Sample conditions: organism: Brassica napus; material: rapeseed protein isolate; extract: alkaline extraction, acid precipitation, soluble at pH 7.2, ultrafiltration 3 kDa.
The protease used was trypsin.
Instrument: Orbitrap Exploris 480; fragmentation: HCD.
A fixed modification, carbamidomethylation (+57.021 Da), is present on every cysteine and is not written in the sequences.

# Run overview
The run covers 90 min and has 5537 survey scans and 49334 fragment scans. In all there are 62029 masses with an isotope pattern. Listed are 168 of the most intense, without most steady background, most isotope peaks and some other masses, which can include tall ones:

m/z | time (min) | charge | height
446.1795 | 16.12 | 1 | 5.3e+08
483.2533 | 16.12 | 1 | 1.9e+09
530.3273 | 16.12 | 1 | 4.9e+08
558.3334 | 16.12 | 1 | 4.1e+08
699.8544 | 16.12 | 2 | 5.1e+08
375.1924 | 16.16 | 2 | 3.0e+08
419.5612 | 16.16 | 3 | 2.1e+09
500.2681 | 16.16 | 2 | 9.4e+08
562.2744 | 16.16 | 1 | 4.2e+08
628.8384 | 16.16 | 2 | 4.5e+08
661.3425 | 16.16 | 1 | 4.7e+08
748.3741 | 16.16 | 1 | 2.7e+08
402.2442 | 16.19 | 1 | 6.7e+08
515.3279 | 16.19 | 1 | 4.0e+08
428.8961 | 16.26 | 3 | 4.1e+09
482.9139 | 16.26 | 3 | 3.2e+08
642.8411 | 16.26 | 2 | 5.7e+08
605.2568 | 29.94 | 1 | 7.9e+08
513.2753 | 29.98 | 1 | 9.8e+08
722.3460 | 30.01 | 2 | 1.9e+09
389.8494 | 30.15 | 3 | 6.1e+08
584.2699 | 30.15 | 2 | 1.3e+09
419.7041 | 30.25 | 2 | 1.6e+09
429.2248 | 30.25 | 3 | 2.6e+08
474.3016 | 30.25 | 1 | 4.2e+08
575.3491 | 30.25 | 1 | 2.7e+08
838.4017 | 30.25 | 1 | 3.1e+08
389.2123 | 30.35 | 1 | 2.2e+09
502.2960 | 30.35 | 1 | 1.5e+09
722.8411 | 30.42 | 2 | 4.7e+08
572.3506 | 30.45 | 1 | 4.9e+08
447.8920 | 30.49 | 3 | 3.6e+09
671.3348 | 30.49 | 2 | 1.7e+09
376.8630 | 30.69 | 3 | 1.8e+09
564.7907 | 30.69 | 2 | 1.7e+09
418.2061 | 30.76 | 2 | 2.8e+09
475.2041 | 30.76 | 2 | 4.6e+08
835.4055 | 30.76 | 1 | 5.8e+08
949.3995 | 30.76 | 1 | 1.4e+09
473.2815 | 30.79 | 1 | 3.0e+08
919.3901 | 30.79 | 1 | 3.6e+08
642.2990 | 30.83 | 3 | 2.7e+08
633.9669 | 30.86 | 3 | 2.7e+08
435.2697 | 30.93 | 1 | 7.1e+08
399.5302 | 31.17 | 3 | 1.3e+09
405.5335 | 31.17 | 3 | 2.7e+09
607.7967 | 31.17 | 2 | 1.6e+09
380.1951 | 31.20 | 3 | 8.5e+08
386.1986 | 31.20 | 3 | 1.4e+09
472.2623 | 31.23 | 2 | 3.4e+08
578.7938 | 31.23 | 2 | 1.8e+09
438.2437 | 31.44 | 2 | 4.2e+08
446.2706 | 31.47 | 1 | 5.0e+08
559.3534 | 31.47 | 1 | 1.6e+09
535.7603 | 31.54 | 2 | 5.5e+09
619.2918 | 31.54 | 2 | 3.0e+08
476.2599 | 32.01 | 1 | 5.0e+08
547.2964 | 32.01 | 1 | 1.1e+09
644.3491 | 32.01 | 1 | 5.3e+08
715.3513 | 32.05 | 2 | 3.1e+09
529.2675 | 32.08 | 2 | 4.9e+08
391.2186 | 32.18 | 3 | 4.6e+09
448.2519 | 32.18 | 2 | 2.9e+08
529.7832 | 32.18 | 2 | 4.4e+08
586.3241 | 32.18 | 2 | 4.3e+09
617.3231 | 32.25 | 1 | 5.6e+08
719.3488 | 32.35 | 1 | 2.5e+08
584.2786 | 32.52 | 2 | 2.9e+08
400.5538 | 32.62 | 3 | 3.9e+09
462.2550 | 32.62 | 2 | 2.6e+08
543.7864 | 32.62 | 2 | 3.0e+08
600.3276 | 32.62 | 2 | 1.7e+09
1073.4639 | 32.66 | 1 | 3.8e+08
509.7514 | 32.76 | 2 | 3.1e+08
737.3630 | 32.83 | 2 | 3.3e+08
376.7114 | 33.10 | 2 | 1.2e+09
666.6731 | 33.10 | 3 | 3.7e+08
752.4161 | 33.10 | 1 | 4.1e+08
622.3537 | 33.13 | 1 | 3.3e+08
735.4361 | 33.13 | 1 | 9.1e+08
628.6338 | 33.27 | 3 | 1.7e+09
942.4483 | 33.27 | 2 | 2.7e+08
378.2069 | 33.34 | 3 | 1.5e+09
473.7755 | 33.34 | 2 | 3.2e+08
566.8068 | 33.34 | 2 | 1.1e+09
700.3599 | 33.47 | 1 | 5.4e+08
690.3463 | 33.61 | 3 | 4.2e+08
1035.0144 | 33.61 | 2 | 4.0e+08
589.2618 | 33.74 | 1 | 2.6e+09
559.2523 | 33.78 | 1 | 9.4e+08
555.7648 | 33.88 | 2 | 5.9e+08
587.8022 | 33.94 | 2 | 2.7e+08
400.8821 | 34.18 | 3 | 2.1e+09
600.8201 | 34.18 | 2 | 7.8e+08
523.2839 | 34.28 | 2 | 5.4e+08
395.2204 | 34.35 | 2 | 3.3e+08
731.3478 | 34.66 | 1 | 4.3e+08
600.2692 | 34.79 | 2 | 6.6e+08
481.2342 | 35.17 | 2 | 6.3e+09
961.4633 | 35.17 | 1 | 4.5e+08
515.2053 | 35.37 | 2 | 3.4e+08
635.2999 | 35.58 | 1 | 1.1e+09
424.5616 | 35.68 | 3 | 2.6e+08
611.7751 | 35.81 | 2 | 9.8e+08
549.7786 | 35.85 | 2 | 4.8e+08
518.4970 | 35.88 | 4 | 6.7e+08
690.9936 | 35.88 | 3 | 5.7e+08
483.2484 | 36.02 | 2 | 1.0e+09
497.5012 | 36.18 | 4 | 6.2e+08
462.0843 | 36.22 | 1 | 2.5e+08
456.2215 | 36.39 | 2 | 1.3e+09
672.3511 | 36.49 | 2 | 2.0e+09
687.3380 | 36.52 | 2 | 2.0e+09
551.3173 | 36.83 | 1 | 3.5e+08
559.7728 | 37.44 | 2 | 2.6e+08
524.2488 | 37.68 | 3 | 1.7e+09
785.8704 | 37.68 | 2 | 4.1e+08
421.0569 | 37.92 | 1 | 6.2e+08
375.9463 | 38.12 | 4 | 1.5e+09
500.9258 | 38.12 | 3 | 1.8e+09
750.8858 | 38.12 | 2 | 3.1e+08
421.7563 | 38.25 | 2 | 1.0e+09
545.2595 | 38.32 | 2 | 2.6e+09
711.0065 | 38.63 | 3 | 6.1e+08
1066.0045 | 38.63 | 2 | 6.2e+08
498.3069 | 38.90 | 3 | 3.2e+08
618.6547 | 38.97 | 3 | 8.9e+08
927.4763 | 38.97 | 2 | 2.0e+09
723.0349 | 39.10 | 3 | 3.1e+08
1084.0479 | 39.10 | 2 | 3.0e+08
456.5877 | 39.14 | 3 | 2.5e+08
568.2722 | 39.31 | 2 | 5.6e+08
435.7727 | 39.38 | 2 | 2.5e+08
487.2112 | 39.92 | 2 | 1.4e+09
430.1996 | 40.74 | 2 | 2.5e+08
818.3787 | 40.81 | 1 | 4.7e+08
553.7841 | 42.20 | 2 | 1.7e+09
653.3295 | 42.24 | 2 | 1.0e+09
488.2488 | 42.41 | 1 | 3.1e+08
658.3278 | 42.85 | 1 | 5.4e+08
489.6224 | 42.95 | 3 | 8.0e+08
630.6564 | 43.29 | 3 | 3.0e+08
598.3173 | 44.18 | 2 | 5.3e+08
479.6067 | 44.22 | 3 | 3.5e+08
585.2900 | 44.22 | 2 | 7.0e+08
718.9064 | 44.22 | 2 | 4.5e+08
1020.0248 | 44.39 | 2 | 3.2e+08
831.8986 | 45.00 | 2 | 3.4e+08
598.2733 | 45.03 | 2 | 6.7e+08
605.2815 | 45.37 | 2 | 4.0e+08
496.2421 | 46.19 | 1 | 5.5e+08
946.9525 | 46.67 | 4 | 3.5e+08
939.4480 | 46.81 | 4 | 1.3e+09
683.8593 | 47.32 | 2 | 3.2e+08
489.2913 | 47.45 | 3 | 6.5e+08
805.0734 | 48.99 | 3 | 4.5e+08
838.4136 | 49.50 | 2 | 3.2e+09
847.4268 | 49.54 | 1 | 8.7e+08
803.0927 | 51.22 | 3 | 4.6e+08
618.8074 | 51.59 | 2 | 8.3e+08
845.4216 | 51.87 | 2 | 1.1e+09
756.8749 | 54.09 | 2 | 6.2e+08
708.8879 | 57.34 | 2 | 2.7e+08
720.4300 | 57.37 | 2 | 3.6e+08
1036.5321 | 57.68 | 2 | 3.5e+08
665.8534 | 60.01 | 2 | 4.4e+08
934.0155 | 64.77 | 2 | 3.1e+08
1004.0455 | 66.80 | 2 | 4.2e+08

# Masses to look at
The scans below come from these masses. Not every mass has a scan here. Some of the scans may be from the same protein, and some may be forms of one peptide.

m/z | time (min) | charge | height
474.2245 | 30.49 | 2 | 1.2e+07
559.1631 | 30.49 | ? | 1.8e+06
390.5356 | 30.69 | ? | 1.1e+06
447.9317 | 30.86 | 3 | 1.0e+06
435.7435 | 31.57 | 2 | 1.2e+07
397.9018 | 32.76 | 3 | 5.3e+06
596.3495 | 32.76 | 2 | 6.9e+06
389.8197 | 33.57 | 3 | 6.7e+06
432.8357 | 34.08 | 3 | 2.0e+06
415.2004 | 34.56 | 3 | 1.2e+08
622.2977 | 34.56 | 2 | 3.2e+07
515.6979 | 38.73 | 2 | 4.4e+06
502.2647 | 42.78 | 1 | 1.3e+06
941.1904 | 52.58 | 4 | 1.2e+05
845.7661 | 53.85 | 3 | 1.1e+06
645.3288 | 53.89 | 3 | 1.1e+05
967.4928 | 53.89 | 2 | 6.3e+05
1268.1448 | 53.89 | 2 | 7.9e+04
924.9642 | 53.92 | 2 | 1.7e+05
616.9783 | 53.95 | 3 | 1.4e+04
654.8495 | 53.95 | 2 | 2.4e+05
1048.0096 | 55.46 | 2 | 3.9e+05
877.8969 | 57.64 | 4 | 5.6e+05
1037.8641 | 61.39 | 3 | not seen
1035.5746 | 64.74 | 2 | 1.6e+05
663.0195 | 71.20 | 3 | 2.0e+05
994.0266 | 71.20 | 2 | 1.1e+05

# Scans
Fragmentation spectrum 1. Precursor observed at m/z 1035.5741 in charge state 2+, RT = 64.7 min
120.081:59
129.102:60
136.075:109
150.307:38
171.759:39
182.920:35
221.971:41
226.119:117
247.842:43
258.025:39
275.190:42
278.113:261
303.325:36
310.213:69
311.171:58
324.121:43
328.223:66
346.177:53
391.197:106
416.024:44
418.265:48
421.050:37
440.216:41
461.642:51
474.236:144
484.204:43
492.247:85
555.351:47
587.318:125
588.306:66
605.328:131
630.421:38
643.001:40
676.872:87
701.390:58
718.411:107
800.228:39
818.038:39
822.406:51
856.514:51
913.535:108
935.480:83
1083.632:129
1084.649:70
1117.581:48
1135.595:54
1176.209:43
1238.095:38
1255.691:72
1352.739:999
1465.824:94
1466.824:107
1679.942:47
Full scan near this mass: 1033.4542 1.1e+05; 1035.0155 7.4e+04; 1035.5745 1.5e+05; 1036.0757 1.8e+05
Explained peaks: y4 (418.265), y6 +VI (630.421), y8 +PE (856.514), y9 +G (913.535), y11 +GI (1083.632), y13 +GD (1255.691), y14 +P (1352.739), y14++ (676.872), y15 +L (1465.824), y17 +TL (1679.942), b2 +YN (278.113), b3 +I (391.197), b4 +T (492.247), b5 +L (605.328), b6 +L (718.411), y1-H2O (129.102), b4-H2O (474.236), b5-H2O (587.318), b5-NH3 (588.306), b6-NH3 (701.390), internal ITL-H2O (310.213), internal ITL (328.223), internal PGDGI (440.216), immonium Y (136.075), y15 13C (1466.824)
Putative peptide: YNITLLPGDGIGPEVISIAK
Estimated confidence: 99%
From: 3-isopropylmalate dehydrogenase, chloroplastic (P29102)

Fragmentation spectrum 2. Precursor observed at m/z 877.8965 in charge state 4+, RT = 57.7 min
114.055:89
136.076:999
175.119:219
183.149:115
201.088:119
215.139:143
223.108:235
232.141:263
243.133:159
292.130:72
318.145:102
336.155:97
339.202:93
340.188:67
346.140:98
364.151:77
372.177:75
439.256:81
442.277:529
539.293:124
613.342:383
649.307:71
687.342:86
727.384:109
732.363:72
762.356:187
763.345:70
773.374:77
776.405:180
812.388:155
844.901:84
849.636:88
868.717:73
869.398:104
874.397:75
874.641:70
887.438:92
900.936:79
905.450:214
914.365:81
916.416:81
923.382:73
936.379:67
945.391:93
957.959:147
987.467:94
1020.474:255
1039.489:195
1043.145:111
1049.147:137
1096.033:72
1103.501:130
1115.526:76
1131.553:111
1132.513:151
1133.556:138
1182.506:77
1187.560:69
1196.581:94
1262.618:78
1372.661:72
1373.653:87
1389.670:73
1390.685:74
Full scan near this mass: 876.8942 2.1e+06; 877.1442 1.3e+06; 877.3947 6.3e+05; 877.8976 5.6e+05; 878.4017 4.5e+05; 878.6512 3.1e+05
Explained peaks: none
Putative peptide: unassigned

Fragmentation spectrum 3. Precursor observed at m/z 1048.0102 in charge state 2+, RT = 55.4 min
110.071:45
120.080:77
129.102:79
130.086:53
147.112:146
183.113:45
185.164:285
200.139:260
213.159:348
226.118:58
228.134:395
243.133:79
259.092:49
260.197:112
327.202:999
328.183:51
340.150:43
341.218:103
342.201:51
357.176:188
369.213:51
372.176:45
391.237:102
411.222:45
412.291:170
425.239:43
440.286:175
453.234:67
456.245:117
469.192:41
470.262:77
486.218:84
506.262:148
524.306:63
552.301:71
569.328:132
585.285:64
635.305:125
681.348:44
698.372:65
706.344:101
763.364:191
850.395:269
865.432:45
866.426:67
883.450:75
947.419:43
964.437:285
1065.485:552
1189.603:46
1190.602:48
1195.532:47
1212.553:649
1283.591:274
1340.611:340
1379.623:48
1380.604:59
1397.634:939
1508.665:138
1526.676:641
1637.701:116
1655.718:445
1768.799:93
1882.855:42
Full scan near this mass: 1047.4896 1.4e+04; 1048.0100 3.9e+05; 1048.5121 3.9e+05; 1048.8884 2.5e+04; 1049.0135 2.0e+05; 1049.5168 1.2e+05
Explained peaks: y1 +K (147.112), y2 +L (260.197), y3 +M (391.237), y4 +D (506.262), y5 +E (635.305), y6 +A (706.344), y7 +G (763.364), y8 +S (850.395), y9 +N (964.437), y10 +T (1065.485), y11 +F (1212.553), y12 +A (1283.591), y13 +G (1340.611), y14 +G (1397.634), y15 +E (1526.676), y16 +E (1655.718), y17 +L (1768.799), y18 +N (1882.855), b2 +VL (213.159), b3 +N (327.202), b4 +L (440.286), b5 +E (569.328), b6 +E (698.372), b9 +GGA (883.450), y1-H2O (129.102), y1-NH3 (130.086), y9-NH3 (947.419), y11-NH3 (1195.532), y14-H2O (1379.623), y14-NH3 (1380.604), y15-H2O (1508.665), y16-H2O (1637.701), b5-NH3 (552.301), b6-NH3 (681.348), b9-H2O (865.432), b9-NH3 (866.426), a2 (185.164), a4 (412.291), internal LN-CO (200.139), internal LN (228.134), internal LE (243.133), internal EE (259.092), internal LNL (341.218), internal NLE (357.176), internal LEE (372.176), internal LNLE (470.262), internal NLEE (486.218), immonium F (120.080)
Putative peptide: VLNLEEGGAFTNSGAEDMLK
Estimated confidence: 90%
From: Glutaredoxin-dependent peroxiredoxin (DARMORV10_C08P28270.1, A0A816UPH4)

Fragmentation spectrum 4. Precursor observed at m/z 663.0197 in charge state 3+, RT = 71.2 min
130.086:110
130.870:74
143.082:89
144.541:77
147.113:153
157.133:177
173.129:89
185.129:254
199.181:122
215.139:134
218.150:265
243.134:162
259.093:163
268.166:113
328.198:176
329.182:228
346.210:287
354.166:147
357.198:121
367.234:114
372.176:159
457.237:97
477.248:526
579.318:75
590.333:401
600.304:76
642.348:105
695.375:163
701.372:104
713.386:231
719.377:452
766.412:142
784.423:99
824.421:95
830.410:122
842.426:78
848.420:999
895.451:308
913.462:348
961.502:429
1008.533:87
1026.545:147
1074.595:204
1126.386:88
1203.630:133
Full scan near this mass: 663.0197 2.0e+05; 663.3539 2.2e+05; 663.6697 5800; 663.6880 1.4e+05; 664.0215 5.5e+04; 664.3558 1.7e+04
Explained peaks: y1 +K (147.113), y2 +A (218.150), y3 +Q (346.210), y4 +M (477.248), y5 +L (590.333), y6 +E (719.377), y7 +E (848.420), y8 +I (961.502), y9 +L (1074.595), y10 +E (1203.630), b2 +IA (185.129), b6 (642.348), b7 +A (713.386), b8 +A (784.423), b9 +E (913.462), b10 +L (1026.545), y1-NH3 (130.086), y3-H2O (328.198), y3-NH3 (329.182), y6-H2O (701.372), y7-H2O (830.410), b3-H2O (268.166), b4-H2O (367.234), b7-H2O (695.375), b8-H2O (766.412), b9-H2O (895.451), b10-H2O (1008.533), a2 (157.133), internal AA (143.082), internal EL-CO (215.139), internal EL (243.134), internal EE (259.093), internal IEE-H2O (354.166), internal IEE (372.176)
Putative peptide: IATVEQAAELIEELMQAK
Estimated confidence: 99%
From: Acyl carrier protein, chloroplastic (ACL1.C1, P08971)

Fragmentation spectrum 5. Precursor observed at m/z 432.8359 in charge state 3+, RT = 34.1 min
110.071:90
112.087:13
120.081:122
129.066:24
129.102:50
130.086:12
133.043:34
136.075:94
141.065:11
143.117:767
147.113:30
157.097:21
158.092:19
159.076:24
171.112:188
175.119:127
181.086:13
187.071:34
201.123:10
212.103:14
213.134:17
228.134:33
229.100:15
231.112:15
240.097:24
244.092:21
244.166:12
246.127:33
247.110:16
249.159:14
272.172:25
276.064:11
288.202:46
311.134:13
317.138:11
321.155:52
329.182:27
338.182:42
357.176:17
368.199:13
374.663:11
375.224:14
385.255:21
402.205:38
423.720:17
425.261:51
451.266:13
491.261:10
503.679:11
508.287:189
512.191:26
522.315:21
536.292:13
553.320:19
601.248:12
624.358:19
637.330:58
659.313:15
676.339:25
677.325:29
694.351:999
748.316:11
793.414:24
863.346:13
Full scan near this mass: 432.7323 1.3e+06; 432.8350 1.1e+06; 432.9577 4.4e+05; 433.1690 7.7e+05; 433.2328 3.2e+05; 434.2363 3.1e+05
Explained peaks: y4 (601.248), y5 +F (748.316), y5++ (374.663), y6 +D (863.346), y7++ +C (512.191), y7-NH3++ (503.679), a1 (133.043), a2 (246.127), immonium H (110.071), immonium R-NH3 (112.087), immonium F (120.081)
Putative peptide: CLCDFCRHE
Estimated confidence: 60%
Close rivals: none of these (prob. 40%)
From: BnaA04g25150D protein (BnaA04g25150D, A0A078GZ46), if the peptide is right

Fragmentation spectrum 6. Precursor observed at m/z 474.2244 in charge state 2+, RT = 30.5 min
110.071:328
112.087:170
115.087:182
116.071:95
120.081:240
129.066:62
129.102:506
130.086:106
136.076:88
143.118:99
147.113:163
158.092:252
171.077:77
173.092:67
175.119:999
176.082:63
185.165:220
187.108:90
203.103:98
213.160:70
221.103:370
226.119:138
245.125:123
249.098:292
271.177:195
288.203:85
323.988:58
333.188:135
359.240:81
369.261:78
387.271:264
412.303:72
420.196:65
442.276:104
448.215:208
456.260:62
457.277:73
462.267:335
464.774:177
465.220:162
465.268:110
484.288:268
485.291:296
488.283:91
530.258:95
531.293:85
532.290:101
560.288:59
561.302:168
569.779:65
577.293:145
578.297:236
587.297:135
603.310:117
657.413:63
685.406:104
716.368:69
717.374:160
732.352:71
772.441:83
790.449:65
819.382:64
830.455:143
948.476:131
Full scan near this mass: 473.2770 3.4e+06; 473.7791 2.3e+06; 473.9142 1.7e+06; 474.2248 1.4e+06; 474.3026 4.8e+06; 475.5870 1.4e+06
Explained peaks: y1 +R (175.119), y2 +I (288.203), y3 +A (359.240), y4 +E (488.283), y5 +D (603.310), y6 +E (732.352), y7 +S (819.382), y1-NH3 (158.092), y2-NH3 (271.177), precursor-H2O++ (465.220), immonium R-NH3 (112.087)
Putative peptide: QSEDEAIR
Estimated confidence: 99%
From: histone acetyltransferase (HID58_003446, A0ABQ8EQH7)

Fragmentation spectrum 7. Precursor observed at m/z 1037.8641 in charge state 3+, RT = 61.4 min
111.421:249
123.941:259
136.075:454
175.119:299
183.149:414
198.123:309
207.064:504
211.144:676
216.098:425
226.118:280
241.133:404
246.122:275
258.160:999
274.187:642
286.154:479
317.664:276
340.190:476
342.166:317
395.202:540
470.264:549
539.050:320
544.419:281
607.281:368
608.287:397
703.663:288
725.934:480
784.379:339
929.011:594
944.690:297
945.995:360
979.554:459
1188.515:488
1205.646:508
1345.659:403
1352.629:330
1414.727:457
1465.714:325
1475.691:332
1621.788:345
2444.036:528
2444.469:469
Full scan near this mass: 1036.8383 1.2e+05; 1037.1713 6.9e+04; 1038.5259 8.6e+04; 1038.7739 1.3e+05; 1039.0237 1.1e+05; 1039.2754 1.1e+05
Explained peaks: none
Putative peptide: no peptide assigned

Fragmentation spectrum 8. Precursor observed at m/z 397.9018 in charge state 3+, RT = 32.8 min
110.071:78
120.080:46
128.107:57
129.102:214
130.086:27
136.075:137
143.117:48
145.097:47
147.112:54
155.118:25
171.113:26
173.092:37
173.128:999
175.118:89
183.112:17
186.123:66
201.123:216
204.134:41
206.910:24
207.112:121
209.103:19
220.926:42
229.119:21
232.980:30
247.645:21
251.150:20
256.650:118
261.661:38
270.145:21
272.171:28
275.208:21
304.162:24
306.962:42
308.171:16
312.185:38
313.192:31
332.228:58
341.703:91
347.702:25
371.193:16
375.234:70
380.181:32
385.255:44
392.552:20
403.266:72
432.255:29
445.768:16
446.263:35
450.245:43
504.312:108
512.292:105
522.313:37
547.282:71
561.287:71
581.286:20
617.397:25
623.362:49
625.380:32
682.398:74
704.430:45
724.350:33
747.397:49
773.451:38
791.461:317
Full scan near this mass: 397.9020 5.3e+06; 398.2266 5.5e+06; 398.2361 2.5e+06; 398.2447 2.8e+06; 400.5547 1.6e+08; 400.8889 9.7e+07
Explained peaks: y1 +K (147.112), y2 +K (275.208), y3 +G (332.228), y4 +A (403.266), y5 +T (504.312), y6 +L (617.397), y7 +S (704.430), y8 +S (791.461), y9++ +V (445.768), b2 +TV (201.123), y1-H2O (129.102), y1-NH3 (130.086), y4-H2O (385.255), y8-H2O (773.451), b2-H2O (183.112), a2 (173.128), internal TA-CO (145.097), internal TA (173.092), internal GK (186.123)
Putative peptide: TVTVSSLTAGKK
Estimated confidence: 99%
From: Glutaredoxin-dependent peroxiredoxin (DARMORV10_C08P28270.1, A0A816UPH4)

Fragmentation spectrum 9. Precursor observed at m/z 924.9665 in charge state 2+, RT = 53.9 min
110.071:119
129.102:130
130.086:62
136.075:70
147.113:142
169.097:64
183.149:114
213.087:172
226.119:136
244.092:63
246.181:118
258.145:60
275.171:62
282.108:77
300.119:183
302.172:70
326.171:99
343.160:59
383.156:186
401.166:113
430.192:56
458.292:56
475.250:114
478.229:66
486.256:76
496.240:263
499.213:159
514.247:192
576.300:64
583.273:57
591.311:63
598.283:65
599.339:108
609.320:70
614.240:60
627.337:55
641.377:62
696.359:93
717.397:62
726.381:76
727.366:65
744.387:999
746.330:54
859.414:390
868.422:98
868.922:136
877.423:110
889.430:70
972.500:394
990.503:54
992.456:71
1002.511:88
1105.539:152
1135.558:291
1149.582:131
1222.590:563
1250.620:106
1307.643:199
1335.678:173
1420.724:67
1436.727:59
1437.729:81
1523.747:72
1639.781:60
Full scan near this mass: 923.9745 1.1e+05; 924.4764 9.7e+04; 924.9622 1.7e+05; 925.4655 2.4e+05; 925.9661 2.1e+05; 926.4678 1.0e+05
Explained peaks: y1 +K (147.113), y2 +V (246.181), y4 +ND (475.250), y5 +T (576.300), y7 +PA (744.387), y8 +D (859.414), y9 +L (972.500), y10 +Y (1135.558), y11 +S (1222.590), y12 +L (1335.678), y13 +T (1436.727), y14 +S (1523.747), y16++ +PD (868.422), b3 +LPD (326.171), b5 +ST (514.247), b6 +L (627.337), b8 +SY (877.423), b9 +L (990.503), b10 +D (1105.539), y1-H2O (129.102), y1-NH3 (130.086), y7-H2O (726.381), y7-NH3 (727.366), b5-H2O (496.240), b6-H2O (609.320), b7-H2O (696.359), a2 (183.149), a5 (486.256), a6 (599.339), internal PA (169.097), internal PD (213.087), internal PDS-H2O (282.108), internal PDS (300.119), internal STL (302.172), internal PDST (401.166), internal TNDV (430.192), internal PATND (499.213), internal PATNDV (598.283), immonium Y (136.075), y16++ 13C (868.922), y13 13C (1437.729)
Putative peptide: LPDSTLSYLDPATNDVK
Estimated confidence: 99%
From: Glutaredoxin-dependent peroxiredoxin (DARMORV10_C08P28270.1, A0A816UPH4)

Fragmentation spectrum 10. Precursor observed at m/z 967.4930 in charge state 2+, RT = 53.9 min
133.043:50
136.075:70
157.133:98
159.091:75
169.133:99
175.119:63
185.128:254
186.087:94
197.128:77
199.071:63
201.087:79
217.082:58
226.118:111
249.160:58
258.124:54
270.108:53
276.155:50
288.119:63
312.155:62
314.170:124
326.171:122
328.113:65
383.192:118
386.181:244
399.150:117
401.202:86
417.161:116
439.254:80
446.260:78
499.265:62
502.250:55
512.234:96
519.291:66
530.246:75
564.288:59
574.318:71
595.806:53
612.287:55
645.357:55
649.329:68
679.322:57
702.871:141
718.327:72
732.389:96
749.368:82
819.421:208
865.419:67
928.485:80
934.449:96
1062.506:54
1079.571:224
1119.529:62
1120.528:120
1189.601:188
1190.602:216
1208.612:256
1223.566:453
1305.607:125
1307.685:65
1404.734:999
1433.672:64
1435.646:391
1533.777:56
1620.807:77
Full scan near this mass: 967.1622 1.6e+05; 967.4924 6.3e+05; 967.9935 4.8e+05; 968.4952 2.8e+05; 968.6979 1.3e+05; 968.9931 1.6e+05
Explained peaks: y2 +EK (276.155), y4 +GI (446.260), y5 +Q (574.318), y6 +A (645.357), y7 +S (732.389), y8 +S (819.421), y10 +LF (1079.571), y11 +E (1208.612), y12 +V (1307.685), y13 +P (1404.734), y13++ (702.871), y14 +E (1533.777), y15 +S (1620.807), b2 +IA (185.128), b3 +E (314.170), b4 +S (401.202), b5 +E (530.246), y11-H2O (1190.602), y11-H2O++ (595.806), b4-H2O (383.192), b5-H2O (512.234), a2 (157.133), a5 (502.250), internal PV-CO (169.133), internal QG (186.087), internal PV (197.128), internal ES-H2O (199.071), internal AE (201.087), internal ES (217.082), internal AES-H2O (270.108), internal AES (288.119), internal EPV (326.171), internal AESE (417.161), internal PVEL (439.254)
Putative peptide: IAESEPVELFSSAQGIEK
Estimated confidence: 99%
From: histone acetyltransferase (HID58_003446, A0ABQ8EQH7)
Probable co-eluting peptide: WAQLPDPGEQYPTFER, charge 2, m/z 967.46; its peaks: y1 (175.119), b2 (258.124), b3 (386.181), b4 (499.265), y5 (649.329), b8 (865.419), y10 (1223.566), y12 (1435.646)

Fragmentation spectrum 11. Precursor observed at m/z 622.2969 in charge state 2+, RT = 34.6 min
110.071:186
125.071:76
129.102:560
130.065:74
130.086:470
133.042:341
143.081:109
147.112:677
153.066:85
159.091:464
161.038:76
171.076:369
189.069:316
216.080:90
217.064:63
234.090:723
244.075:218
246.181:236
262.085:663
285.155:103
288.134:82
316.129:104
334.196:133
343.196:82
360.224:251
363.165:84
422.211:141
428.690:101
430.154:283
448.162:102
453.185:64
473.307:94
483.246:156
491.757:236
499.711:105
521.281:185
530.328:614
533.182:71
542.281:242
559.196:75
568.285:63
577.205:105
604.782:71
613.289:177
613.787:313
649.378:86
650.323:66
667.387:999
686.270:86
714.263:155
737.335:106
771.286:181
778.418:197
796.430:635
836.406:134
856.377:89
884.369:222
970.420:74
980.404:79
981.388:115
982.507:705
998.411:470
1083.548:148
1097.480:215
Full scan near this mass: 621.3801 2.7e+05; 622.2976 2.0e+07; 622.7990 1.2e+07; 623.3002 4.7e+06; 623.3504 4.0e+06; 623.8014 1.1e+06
Explained peaks: y1 +K (147.112), y2 +V (246.181), y3 +N (360.224), y4 +I (473.307), y5 +G (530.328), y6 +H (667.387), y6++ (334.196), y7 +E (796.430), y8 +W (982.507), y8++ (491.757), y9 +T (1083.548), y9++ (542.281), b2 +CT (262.085), b3 +W (448.162), b4 +E (577.205), b5 +H (714.263), b6 +G (771.286), b7 +I (884.369), b8 +N (998.411), b8++ (499.711), b9 +V (1097.480), y1-H2O (129.102), y1-NH3 (130.086), y3-NH3 (343.196), y7-H2O (778.418), y8-NH3++ (483.246), b2-H2O (244.075), b3-H2O (430.154), b4-H2O (559.196), b8-H2O (980.404), b8-NH3 (981.388), a1 (133.042), a2 (234.090), a5 (686.270), a7 (856.377), a8 (970.420), precursor-H2O++ (613.289), precursor-NH3++ (613.787), internal GIN (285.155), internal TW (288.134), internal WE (316.129), internal HGIN (422.211), internal WEH (453.185), immonium H (110.071), immonium W (159.091)
Putative peptide: CTWEHGINVK
Estimated confidence: 99%
From: BnaA04g25150D protein (BnaA04g25150D, A0A078GZ46)

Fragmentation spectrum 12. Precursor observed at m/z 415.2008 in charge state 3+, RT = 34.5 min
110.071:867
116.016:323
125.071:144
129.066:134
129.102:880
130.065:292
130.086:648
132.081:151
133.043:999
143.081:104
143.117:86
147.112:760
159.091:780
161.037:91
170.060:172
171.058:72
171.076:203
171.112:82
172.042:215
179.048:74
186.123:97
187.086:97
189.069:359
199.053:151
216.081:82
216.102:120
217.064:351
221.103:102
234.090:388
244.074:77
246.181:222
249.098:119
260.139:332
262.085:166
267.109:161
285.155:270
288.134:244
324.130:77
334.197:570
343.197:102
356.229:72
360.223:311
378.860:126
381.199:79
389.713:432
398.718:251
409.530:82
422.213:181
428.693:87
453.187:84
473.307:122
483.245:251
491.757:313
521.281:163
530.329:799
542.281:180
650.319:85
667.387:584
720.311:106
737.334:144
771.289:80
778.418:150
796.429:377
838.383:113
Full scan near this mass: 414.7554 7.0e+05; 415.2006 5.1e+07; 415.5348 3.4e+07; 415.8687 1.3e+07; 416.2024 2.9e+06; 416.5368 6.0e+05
Same neutral mass as scan 11, at another charge and at about the same time. The peaks in common include that scan's y3, y4, y5, y6, y6++, y7, y8++ and y9++.
Explained peaks: y1 +K (147.112), y2 +V (246.181), y3 +N (360.223), y4 +I (473.307), y5 +G (530.329), y6 +H (667.387), y6++ (334.197), y7 +E (796.429), y7++ (398.718), y8++ +W (491.757), y9++ +T (542.281), b2 +CT (262.085), b6 (771.289), y1-H2O (129.102), y1-NH3 (130.086), y3-NH3 (343.197), y7-H2O (778.418), y7-H2O++ (389.713), y8-NH3++ (483.245), b2-H2O (244.074), a1 (133.043), a2 (234.090), internal GI-CO (143.117), internal GI (171.112), internal EH-H2O (249.098), internal TW-CO (260.139), internal EH (267.109), internal GIN (285.155), internal TW (288.134), internal EHG (324.130), internal HGIN (422.213), internal WEH (453.187), immonium H (110.071), immonium W (159.091)
Putative peptide: CTWEHGINVK
Estimated confidence: 99%
From: BnaA04g25150D protein (BnaA04g25150D, A0A078GZ46)

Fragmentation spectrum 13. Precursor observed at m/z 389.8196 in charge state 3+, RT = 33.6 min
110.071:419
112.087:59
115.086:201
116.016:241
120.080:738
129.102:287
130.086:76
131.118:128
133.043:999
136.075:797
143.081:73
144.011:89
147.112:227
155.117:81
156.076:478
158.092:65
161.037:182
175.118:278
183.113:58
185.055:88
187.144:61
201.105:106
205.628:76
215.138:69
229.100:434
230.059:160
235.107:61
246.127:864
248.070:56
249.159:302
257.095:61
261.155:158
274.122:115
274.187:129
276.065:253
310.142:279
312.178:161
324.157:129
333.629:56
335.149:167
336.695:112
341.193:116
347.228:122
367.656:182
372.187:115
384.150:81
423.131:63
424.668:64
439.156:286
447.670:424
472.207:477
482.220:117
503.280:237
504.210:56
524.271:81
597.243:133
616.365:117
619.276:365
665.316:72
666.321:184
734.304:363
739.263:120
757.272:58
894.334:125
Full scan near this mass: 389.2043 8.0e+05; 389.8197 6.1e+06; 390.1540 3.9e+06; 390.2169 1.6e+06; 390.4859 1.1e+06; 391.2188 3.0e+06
Explained peaks: y1 +H (156.076), y2 +R (312.178), y3 +C (472.207), y4 +F (619.276), y4++ (310.142), y5 +D (734.304), y5++ (367.656), y6 +C (894.334), y6++ (447.670), y7++ +L (504.210), b2 +CL (274.122), y6-NH3++ (439.156), a1 (133.043), a2 (246.127), internal CD-CO (248.070), internal CD (276.065), internal CDF (423.131), immonium H (110.071), immonium R-NH3 (112.087), immonium F (120.080)
Putative peptide: CLCDFCRH
Estimated confidence: 99%
From: BnaA04g25150D protein (BnaA04g25150D, A0A078GZ46)

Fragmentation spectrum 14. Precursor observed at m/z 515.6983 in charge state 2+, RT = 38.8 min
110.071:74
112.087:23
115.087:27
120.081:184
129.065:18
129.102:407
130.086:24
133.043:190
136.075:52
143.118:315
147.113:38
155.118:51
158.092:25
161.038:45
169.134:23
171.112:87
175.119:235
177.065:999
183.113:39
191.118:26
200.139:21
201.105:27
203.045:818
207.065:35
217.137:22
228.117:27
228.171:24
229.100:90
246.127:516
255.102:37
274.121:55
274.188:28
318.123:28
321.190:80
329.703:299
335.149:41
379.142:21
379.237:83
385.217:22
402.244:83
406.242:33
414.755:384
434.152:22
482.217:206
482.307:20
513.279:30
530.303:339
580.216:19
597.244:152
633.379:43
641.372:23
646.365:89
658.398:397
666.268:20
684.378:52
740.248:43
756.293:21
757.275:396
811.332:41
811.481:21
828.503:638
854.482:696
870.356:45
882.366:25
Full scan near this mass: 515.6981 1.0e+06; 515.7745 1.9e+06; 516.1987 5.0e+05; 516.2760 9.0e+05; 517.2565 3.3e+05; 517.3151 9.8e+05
Relative to scan 13, this peptide measures about 137.05 Da lighter. Recurring here: that scan's b2. Moved by the same mass: scan 13's y2 to 175.119 (y1 here), y3 to 335.149 (y2 here), y4 to 482.217 (y3 here), y5 to 597.244 (y4 here), y6 to 757.275 (y5 here).
Explained peaks: y1 +R (175.119), y2 +C (335.149), y3 +F (482.217), y4 +D (597.244), y5 +C (757.275), y5++ (379.142), y6 +L (870.356), b2 +CL (274.121), b3 +C (434.152), y1-NH3 (158.092), y2-NH3 (318.123), y4-NH3 (580.216), y5-NH3 (740.248), a1 (133.043), a2 (246.127), immonium R-NH3 (112.087), immonium F (120.081)
Putative peptide: CLCDFCR
Estimated confidence: 99%
From: BnaA04g25150D protein (BnaA04g25150D, A0A078GZ46)

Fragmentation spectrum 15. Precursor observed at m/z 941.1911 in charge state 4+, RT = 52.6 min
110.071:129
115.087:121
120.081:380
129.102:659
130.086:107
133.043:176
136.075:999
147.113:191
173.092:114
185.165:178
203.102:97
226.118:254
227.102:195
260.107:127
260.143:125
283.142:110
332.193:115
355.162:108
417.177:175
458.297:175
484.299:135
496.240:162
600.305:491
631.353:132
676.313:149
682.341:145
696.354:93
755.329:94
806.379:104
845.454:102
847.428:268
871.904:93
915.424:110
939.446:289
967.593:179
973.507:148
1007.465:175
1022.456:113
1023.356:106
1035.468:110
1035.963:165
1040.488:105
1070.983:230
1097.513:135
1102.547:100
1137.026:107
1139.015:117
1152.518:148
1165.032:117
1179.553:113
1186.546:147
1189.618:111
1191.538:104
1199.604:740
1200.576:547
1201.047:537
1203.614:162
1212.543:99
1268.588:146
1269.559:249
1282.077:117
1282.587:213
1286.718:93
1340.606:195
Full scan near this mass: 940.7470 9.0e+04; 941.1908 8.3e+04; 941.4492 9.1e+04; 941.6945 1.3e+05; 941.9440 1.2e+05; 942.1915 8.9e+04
Explained peaks: y1 +K (147.113), y3 +GQ (332.193), y5 +WI (631.353), y7 +VD (845.454), y8 +Q (973.507), y9 +E (1102.547), y10 +P (1199.604), y10++ (600.305), b2 +MK (260.143), b6 (676.313), b20++ (1165.032), b22++ +AY (1282.077), y1-H2O (129.102), y1-NH3 (130.086), y16-H2O++ (939.446), b21-H2O++ (1191.538), internal PEQ (355.162), internal PGFD (417.177), immonium F (120.081), immonium Y (136.075), b22++ 13C (1282.587)
Putative peptide: MKPGFDPSKGERPEFYFEEGAYPEQVDWIGQK
Estimated confidence: 90%
From: hypothetical protein (DARMORV10_C04P66100.1, A0A816JWT6)

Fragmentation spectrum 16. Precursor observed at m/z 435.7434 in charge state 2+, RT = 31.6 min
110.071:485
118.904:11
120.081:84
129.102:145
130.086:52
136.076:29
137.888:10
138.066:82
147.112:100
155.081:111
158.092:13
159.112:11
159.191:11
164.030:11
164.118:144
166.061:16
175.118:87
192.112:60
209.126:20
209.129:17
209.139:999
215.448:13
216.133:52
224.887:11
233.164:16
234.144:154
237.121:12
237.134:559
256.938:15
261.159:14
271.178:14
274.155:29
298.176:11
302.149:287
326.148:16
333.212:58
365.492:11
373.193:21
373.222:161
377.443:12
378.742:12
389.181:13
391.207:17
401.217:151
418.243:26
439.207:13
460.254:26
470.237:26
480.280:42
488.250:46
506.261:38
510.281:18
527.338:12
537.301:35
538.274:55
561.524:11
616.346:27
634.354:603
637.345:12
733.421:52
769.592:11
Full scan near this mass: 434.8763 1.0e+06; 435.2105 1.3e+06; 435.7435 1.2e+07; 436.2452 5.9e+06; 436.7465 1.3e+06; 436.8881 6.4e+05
Explained peaks: y1 +K (147.112), y2 +S (234.144), y3 +V (333.212), y4 +F (480.280), y5 +G (537.301), y6 +P (634.354), y7 +V (733.421), b2 +HV (237.134), b4 +PG (391.207), b5 +F (538.274), b6 +V (637.345), y1-H2O (129.102), y1-NH3 (130.086), y2-H2O (216.133), y6-H2O (616.346), b4-H2O (373.193), a2 (209.139), a5 (510.281), internal PG (155.081), internal PGF (302.149), internal VPGF (401.217), internal PGFVS (488.250), immonium H (110.071), immonium F (120.081)
Putative peptide: HVPGFVSK
Estimated confidence: 99%
From: Glutaredoxin-dependent peroxiredoxin (DARMORV10_C08P28270.1, A0A816UPH4)

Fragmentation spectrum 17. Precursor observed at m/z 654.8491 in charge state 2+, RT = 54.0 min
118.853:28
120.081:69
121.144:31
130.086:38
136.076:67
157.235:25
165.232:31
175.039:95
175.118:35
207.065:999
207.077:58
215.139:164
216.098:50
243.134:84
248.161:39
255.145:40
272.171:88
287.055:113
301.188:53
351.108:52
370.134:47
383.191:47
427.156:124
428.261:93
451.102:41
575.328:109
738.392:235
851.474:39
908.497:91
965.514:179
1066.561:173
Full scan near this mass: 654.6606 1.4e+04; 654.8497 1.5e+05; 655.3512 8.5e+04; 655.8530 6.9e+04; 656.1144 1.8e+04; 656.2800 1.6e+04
Explained peaks: y1 +R (175.118), y2 +P (272.171), y4 +GV (428.261), y5 +F (575.328), y6 +Y (738.392), y7 +I (851.474), y8 +G (908.497), y9 +G (965.514), y10 +T (1066.561), b2 +EL (243.134), y2-NH3 (255.145), b4-H2O (383.191), a2 (215.139), internal TGG (216.098), immonium F (120.081), immonium Y (136.076)
Putative peptide: ELTGGIYFGVPR
Estimated confidence: 99%
From: 3-isopropylmalate dehydrogenase, chloroplastic (P29102)

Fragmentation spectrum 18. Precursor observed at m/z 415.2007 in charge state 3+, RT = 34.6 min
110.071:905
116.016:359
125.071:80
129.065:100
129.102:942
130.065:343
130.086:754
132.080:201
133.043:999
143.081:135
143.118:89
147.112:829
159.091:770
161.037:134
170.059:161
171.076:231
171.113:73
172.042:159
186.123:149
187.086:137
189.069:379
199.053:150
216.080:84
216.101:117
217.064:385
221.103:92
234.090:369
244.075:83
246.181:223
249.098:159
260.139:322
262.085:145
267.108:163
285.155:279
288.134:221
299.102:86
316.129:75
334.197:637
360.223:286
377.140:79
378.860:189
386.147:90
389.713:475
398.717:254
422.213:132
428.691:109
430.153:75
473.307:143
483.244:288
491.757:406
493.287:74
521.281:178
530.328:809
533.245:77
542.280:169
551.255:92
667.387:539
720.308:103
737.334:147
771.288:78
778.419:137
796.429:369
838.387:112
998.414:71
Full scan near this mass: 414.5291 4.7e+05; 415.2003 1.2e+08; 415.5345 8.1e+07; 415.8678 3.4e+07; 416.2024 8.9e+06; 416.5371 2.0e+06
The same precursor as scan 12 and at about the same time. Recurring here: scan 12's y4, y5, y6, y6++, y7, y7++, y8++ and y9++.
Explained peaks: y1 +K (147.112), y2 +V (246.181), y3 +N (360.223), y4 +I (473.307), y5 +G (530.328), y6 +H (667.387), y6++ (334.197), y7 +E (796.429), y7++ (398.717), y8++ +W (491.757), y9++ +T (542.280), b2 +CT (262.085), b6 (771.288), b6++ (386.147), b8 +IN (998.414), y1-H2O (129.102), y1-NH3 (130.086), y7-H2O (778.419), y7-H2O++ (389.713), y8-NH3++ (483.244), b2-H2O (244.075), b3-H2O (430.153), b6-H2O++ (377.140), a1 (133.043), a2 (234.090), internal GI-CO (143.118), internal GI (171.113), internal EH-H2O (249.098), internal TW-CO (260.139), internal EH (267.108), internal GIN (285.155), internal TW (288.134), internal WE (316.129), internal HGIN (422.213), immonium H (110.071), immonium W (159.091)
Putative peptide: CTWEHGINVK
Estimated confidence: 99%
From: BnaA04g25150D protein (BnaA04g25150D, A0A078GZ46)

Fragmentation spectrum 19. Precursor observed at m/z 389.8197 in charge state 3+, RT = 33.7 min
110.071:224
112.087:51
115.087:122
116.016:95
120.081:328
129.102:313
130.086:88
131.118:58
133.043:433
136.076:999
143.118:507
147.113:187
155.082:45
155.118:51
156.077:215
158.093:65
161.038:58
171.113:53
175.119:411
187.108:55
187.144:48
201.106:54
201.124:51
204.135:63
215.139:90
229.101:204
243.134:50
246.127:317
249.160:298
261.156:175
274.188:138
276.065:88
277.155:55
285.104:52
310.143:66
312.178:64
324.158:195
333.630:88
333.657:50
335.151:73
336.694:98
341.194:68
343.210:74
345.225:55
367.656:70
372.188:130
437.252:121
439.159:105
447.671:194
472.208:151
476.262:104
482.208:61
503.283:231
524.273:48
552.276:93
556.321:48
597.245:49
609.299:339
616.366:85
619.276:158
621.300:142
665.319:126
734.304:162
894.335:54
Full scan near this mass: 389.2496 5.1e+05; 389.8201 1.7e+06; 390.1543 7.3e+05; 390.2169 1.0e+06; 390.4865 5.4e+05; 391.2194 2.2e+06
Same precursor as scan 13 and at about the same time. Recurring here: scan 13's y2, y3, y4, y4++, y5, y5++, y6 and y6++.
Explained peaks: y1 +H (156.077), y2 +R (312.178), y3 +C (472.208), y4 +F (619.276), y4++ (310.143), y5 +D (734.304), y5++ (367.656), y6 +C (894.335), y6++ (447.671), y6-NH3++ (439.159), a1 (133.043), a2 (246.127), immonium H (110.071), immonium R-NH3 (112.087), immonium F (120.081)
Putative peptide: CLCDFCRH
Estimated confidence: 99%
From: BnaA04g25150D protein (BnaA04g25150D, A0A078GZ46)

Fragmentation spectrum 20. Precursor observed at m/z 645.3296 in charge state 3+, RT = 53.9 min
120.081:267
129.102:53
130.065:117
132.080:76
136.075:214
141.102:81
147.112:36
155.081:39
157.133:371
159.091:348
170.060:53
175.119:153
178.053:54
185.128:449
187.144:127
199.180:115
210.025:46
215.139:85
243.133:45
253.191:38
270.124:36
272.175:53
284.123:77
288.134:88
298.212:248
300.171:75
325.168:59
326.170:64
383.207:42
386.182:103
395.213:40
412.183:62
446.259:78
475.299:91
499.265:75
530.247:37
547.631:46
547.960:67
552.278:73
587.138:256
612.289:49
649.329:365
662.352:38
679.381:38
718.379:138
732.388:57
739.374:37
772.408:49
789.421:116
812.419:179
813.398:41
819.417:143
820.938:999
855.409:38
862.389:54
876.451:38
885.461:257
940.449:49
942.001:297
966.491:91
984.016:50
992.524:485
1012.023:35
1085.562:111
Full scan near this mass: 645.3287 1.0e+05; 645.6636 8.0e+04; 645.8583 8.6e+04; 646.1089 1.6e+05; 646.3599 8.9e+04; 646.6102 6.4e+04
Same neutral mass as scan 10, in a different charge state and at about the same time. The peaks in common include that scan's b2, b5, y4, y7 and y8.
Explained peaks: y1 +K (147.112), y4 +GIE (446.259), y7 +SAQ (732.388), y8 +S (819.417), y9 +F (966.491), b2 +IA (185.128), b5 +ESE (530.247), b8 +PVE (855.409), y1-H2O (129.102), a2 (157.133), immonium F (120.081)
Putative peptide: IAESEPVELFSSAQGIEK
Estimated confidence: 90%
From: histone acetyltransferase (HID58_003446, A0ABQ8EQH7)
Probable co-eluting peptide: AILLWTLEPGERDALLANEATKR, charge 4, m/z 645.86; its peaks: y1 (175.119), b3 (298.212), y4 (475.299), y6 (718.379), y7 (789.421)

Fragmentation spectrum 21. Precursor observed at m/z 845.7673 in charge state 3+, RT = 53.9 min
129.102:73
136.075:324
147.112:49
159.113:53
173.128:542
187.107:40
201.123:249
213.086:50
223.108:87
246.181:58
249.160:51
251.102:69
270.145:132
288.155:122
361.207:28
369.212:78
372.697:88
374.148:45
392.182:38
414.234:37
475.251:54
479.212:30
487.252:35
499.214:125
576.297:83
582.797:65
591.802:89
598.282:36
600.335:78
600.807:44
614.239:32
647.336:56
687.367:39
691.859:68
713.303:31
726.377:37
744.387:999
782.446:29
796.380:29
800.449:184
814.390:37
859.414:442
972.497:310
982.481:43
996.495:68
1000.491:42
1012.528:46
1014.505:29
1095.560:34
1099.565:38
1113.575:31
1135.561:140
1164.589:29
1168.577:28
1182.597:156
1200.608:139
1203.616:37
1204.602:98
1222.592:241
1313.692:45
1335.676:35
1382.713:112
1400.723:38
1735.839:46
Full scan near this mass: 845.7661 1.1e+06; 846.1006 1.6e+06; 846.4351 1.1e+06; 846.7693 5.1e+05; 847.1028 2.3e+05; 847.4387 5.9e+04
Compared with scan 9, the neutral mass is about 686.36 Da heavier. Recurring here: scan 9's y4, y5, y7, y8, y9, y10, y11 and y12. Shifted by that mass: that scan's b3 to 1012.528 (b10 here), b5 to 1200.608 (b12 here), b6 to 1313.692 (b13 here).
Explained peaks: y1 +K (147.112), y2 +V (246.181), y3 +D (361.207), y4 +N (475.251), y5 +T (576.297), y6 +A (647.336), y7 +P (744.387), y7++ (372.697), y8 +D (859.414), y9 +L (972.497), y10 +Y (1135.561), y11 +S (1222.592), y12 +L (1335.676), y16 (1735.839), b2 +SI (201.123), b3 +S (288.155), b7 (687.367), b8 +L (800.449), b10 +PD (1012.528), b11 +S (1099.565), b12 +T (1200.608), b12++ (600.807), b13 +L (1313.692), b14 +S (1400.723), y1-H2O (129.102), y7-H2O (726.377), b3-H2O (270.145), b4-H2O (369.212), b8-H2O (782.446), b12-H2O (1182.597), b12-H2O++ (591.802), b14-H2O (1382.713), b14-H2O++ (691.859), a2 (173.128), internal SV-CO (159.113), internal SV (187.107), internal PD (213.086), internal SY-CO (223.108), internal SY (251.102), internal YLD (392.182), internal GDKL (414.234), internal SYLD (479.212), internal PATND (499.214), internal PATNDV (598.282), immonium Y (136.075)
Putative peptide: SISVGDKLPDSTLSYLDPATNDVK
Estimated confidence: 99%
From: Glutaredoxin-dependent peroxiredoxin (DARMORV10_C08P28270.1, A0A816UPH4)

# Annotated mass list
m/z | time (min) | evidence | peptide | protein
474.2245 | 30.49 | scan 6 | QSEDEAIR | histone acetyltransferase (A0ABQ8EQH7)
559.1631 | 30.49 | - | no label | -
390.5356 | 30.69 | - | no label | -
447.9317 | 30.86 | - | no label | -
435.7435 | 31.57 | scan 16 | HVPGFVSK | Glutaredoxin-dependent peroxiredoxin (A0A816UPH4)
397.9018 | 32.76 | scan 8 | TVTVSSLTAGKK | Glutaredoxin-dependent peroxiredoxin (A0A816UPH4)
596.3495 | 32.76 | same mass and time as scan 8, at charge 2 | TVTVSSLTAGKK | Glutaredoxin-dependent peroxiredoxin (A0A816UPH4)
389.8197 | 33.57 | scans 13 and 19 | CLCDFCRH | BnaA04g25150D protein (A0A078GZ46)
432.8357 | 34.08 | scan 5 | CLCDFCRHE (uncertain) | BnaA04g25150D protein (A0A078GZ46), if the peptide is right
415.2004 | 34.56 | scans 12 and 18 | CTWEHGINVK | BnaA04g25150D protein (A0A078GZ46)
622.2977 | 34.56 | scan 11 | CTWEHGINVK | BnaA04g25150D protein (A0A078GZ46)
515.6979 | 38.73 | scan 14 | CLCDFCR | BnaA04g25150D protein (A0A078GZ46)
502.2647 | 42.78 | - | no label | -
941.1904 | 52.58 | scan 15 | MKPGFDPSKGERPEFYFEEGAYPEQVDWIGQK | hypothetical protein (A0A816JWT6)
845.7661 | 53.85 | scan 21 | SISVGDKLPDSTLSYLDPATNDVK | Glutaredoxin-dependent peroxiredoxin (A0A816UPH4)
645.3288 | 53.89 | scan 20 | IAESEPVELFSSAQGIEK | histone acetyltransferase (A0ABQ8EQH7)
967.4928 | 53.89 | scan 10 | IAESEPVELFSSAQGIEK | histone acetyltransferase (A0ABQ8EQH7)
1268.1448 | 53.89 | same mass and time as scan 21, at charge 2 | SISVGDKLPDSTLSYLDPATNDVK | Glutaredoxin-dependent peroxiredoxin (A0A816UPH4)
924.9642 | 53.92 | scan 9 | LPDSTLSYLDPATNDVK | Glutaredoxin-dependent peroxiredoxin (A0A816UPH4)
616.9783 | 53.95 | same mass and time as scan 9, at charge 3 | LPDSTLSYLDPATNDVK | Glutaredoxin-dependent peroxiredoxin (A0A816UPH4)
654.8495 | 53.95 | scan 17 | ELTGGIYFGVPR | 3-isopropylmalate dehydrogenase, chloroplastic (P29102)
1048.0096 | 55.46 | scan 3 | VLNLEEGGAFTNSGAEDMLK | Glutaredoxin-dependent peroxiredoxin (A0A816UPH4)
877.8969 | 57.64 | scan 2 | no label | -
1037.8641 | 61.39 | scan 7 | no label | -
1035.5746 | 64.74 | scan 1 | YNITLLPGDGIGPEVISIAK | 3-isopropylmalate dehydrogenase, chloroplastic (P29102)
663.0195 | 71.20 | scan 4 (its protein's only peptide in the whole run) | IATVEQAAELIEELMQAK | ACL1.C1 (rests on one peptide)
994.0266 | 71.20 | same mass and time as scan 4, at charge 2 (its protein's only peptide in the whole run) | IATVEQAAELIEELMQAK | ACL1.C1 (rests on one peptide)

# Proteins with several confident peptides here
- Scans 1 and 17: 2 peptides of 3-isopropylmalate dehydrogenase, chloroplastic (P29102). These scans cover residues 44-63 and 176-187 of its 406 residues.
- Scans 3, 8, 9, 16 and 21: 5 peptides of Glutaredoxin-dependent peroxiredoxin (DARMORV10_C08P28270.1, A0A816UPH4). These scans cover residues 68-103, 121-128 and 209-228 of its 230 residues.
- Scans 6, 10 and 20: 2 peptides of histone acetyltransferase (HID58_003446, A0ABQ8EQH7). These scans cover residues 17-24 and 38-55 of its 1783 residues.
- Scans 11, 12, 13, 14, 18 and 19: 3 peptides of BnaA04g25150D protein (BnaA04g25150D, A0A078GZ46). These scans cover residues 70-87 of its 96 residues. Scan 5 may belong here too.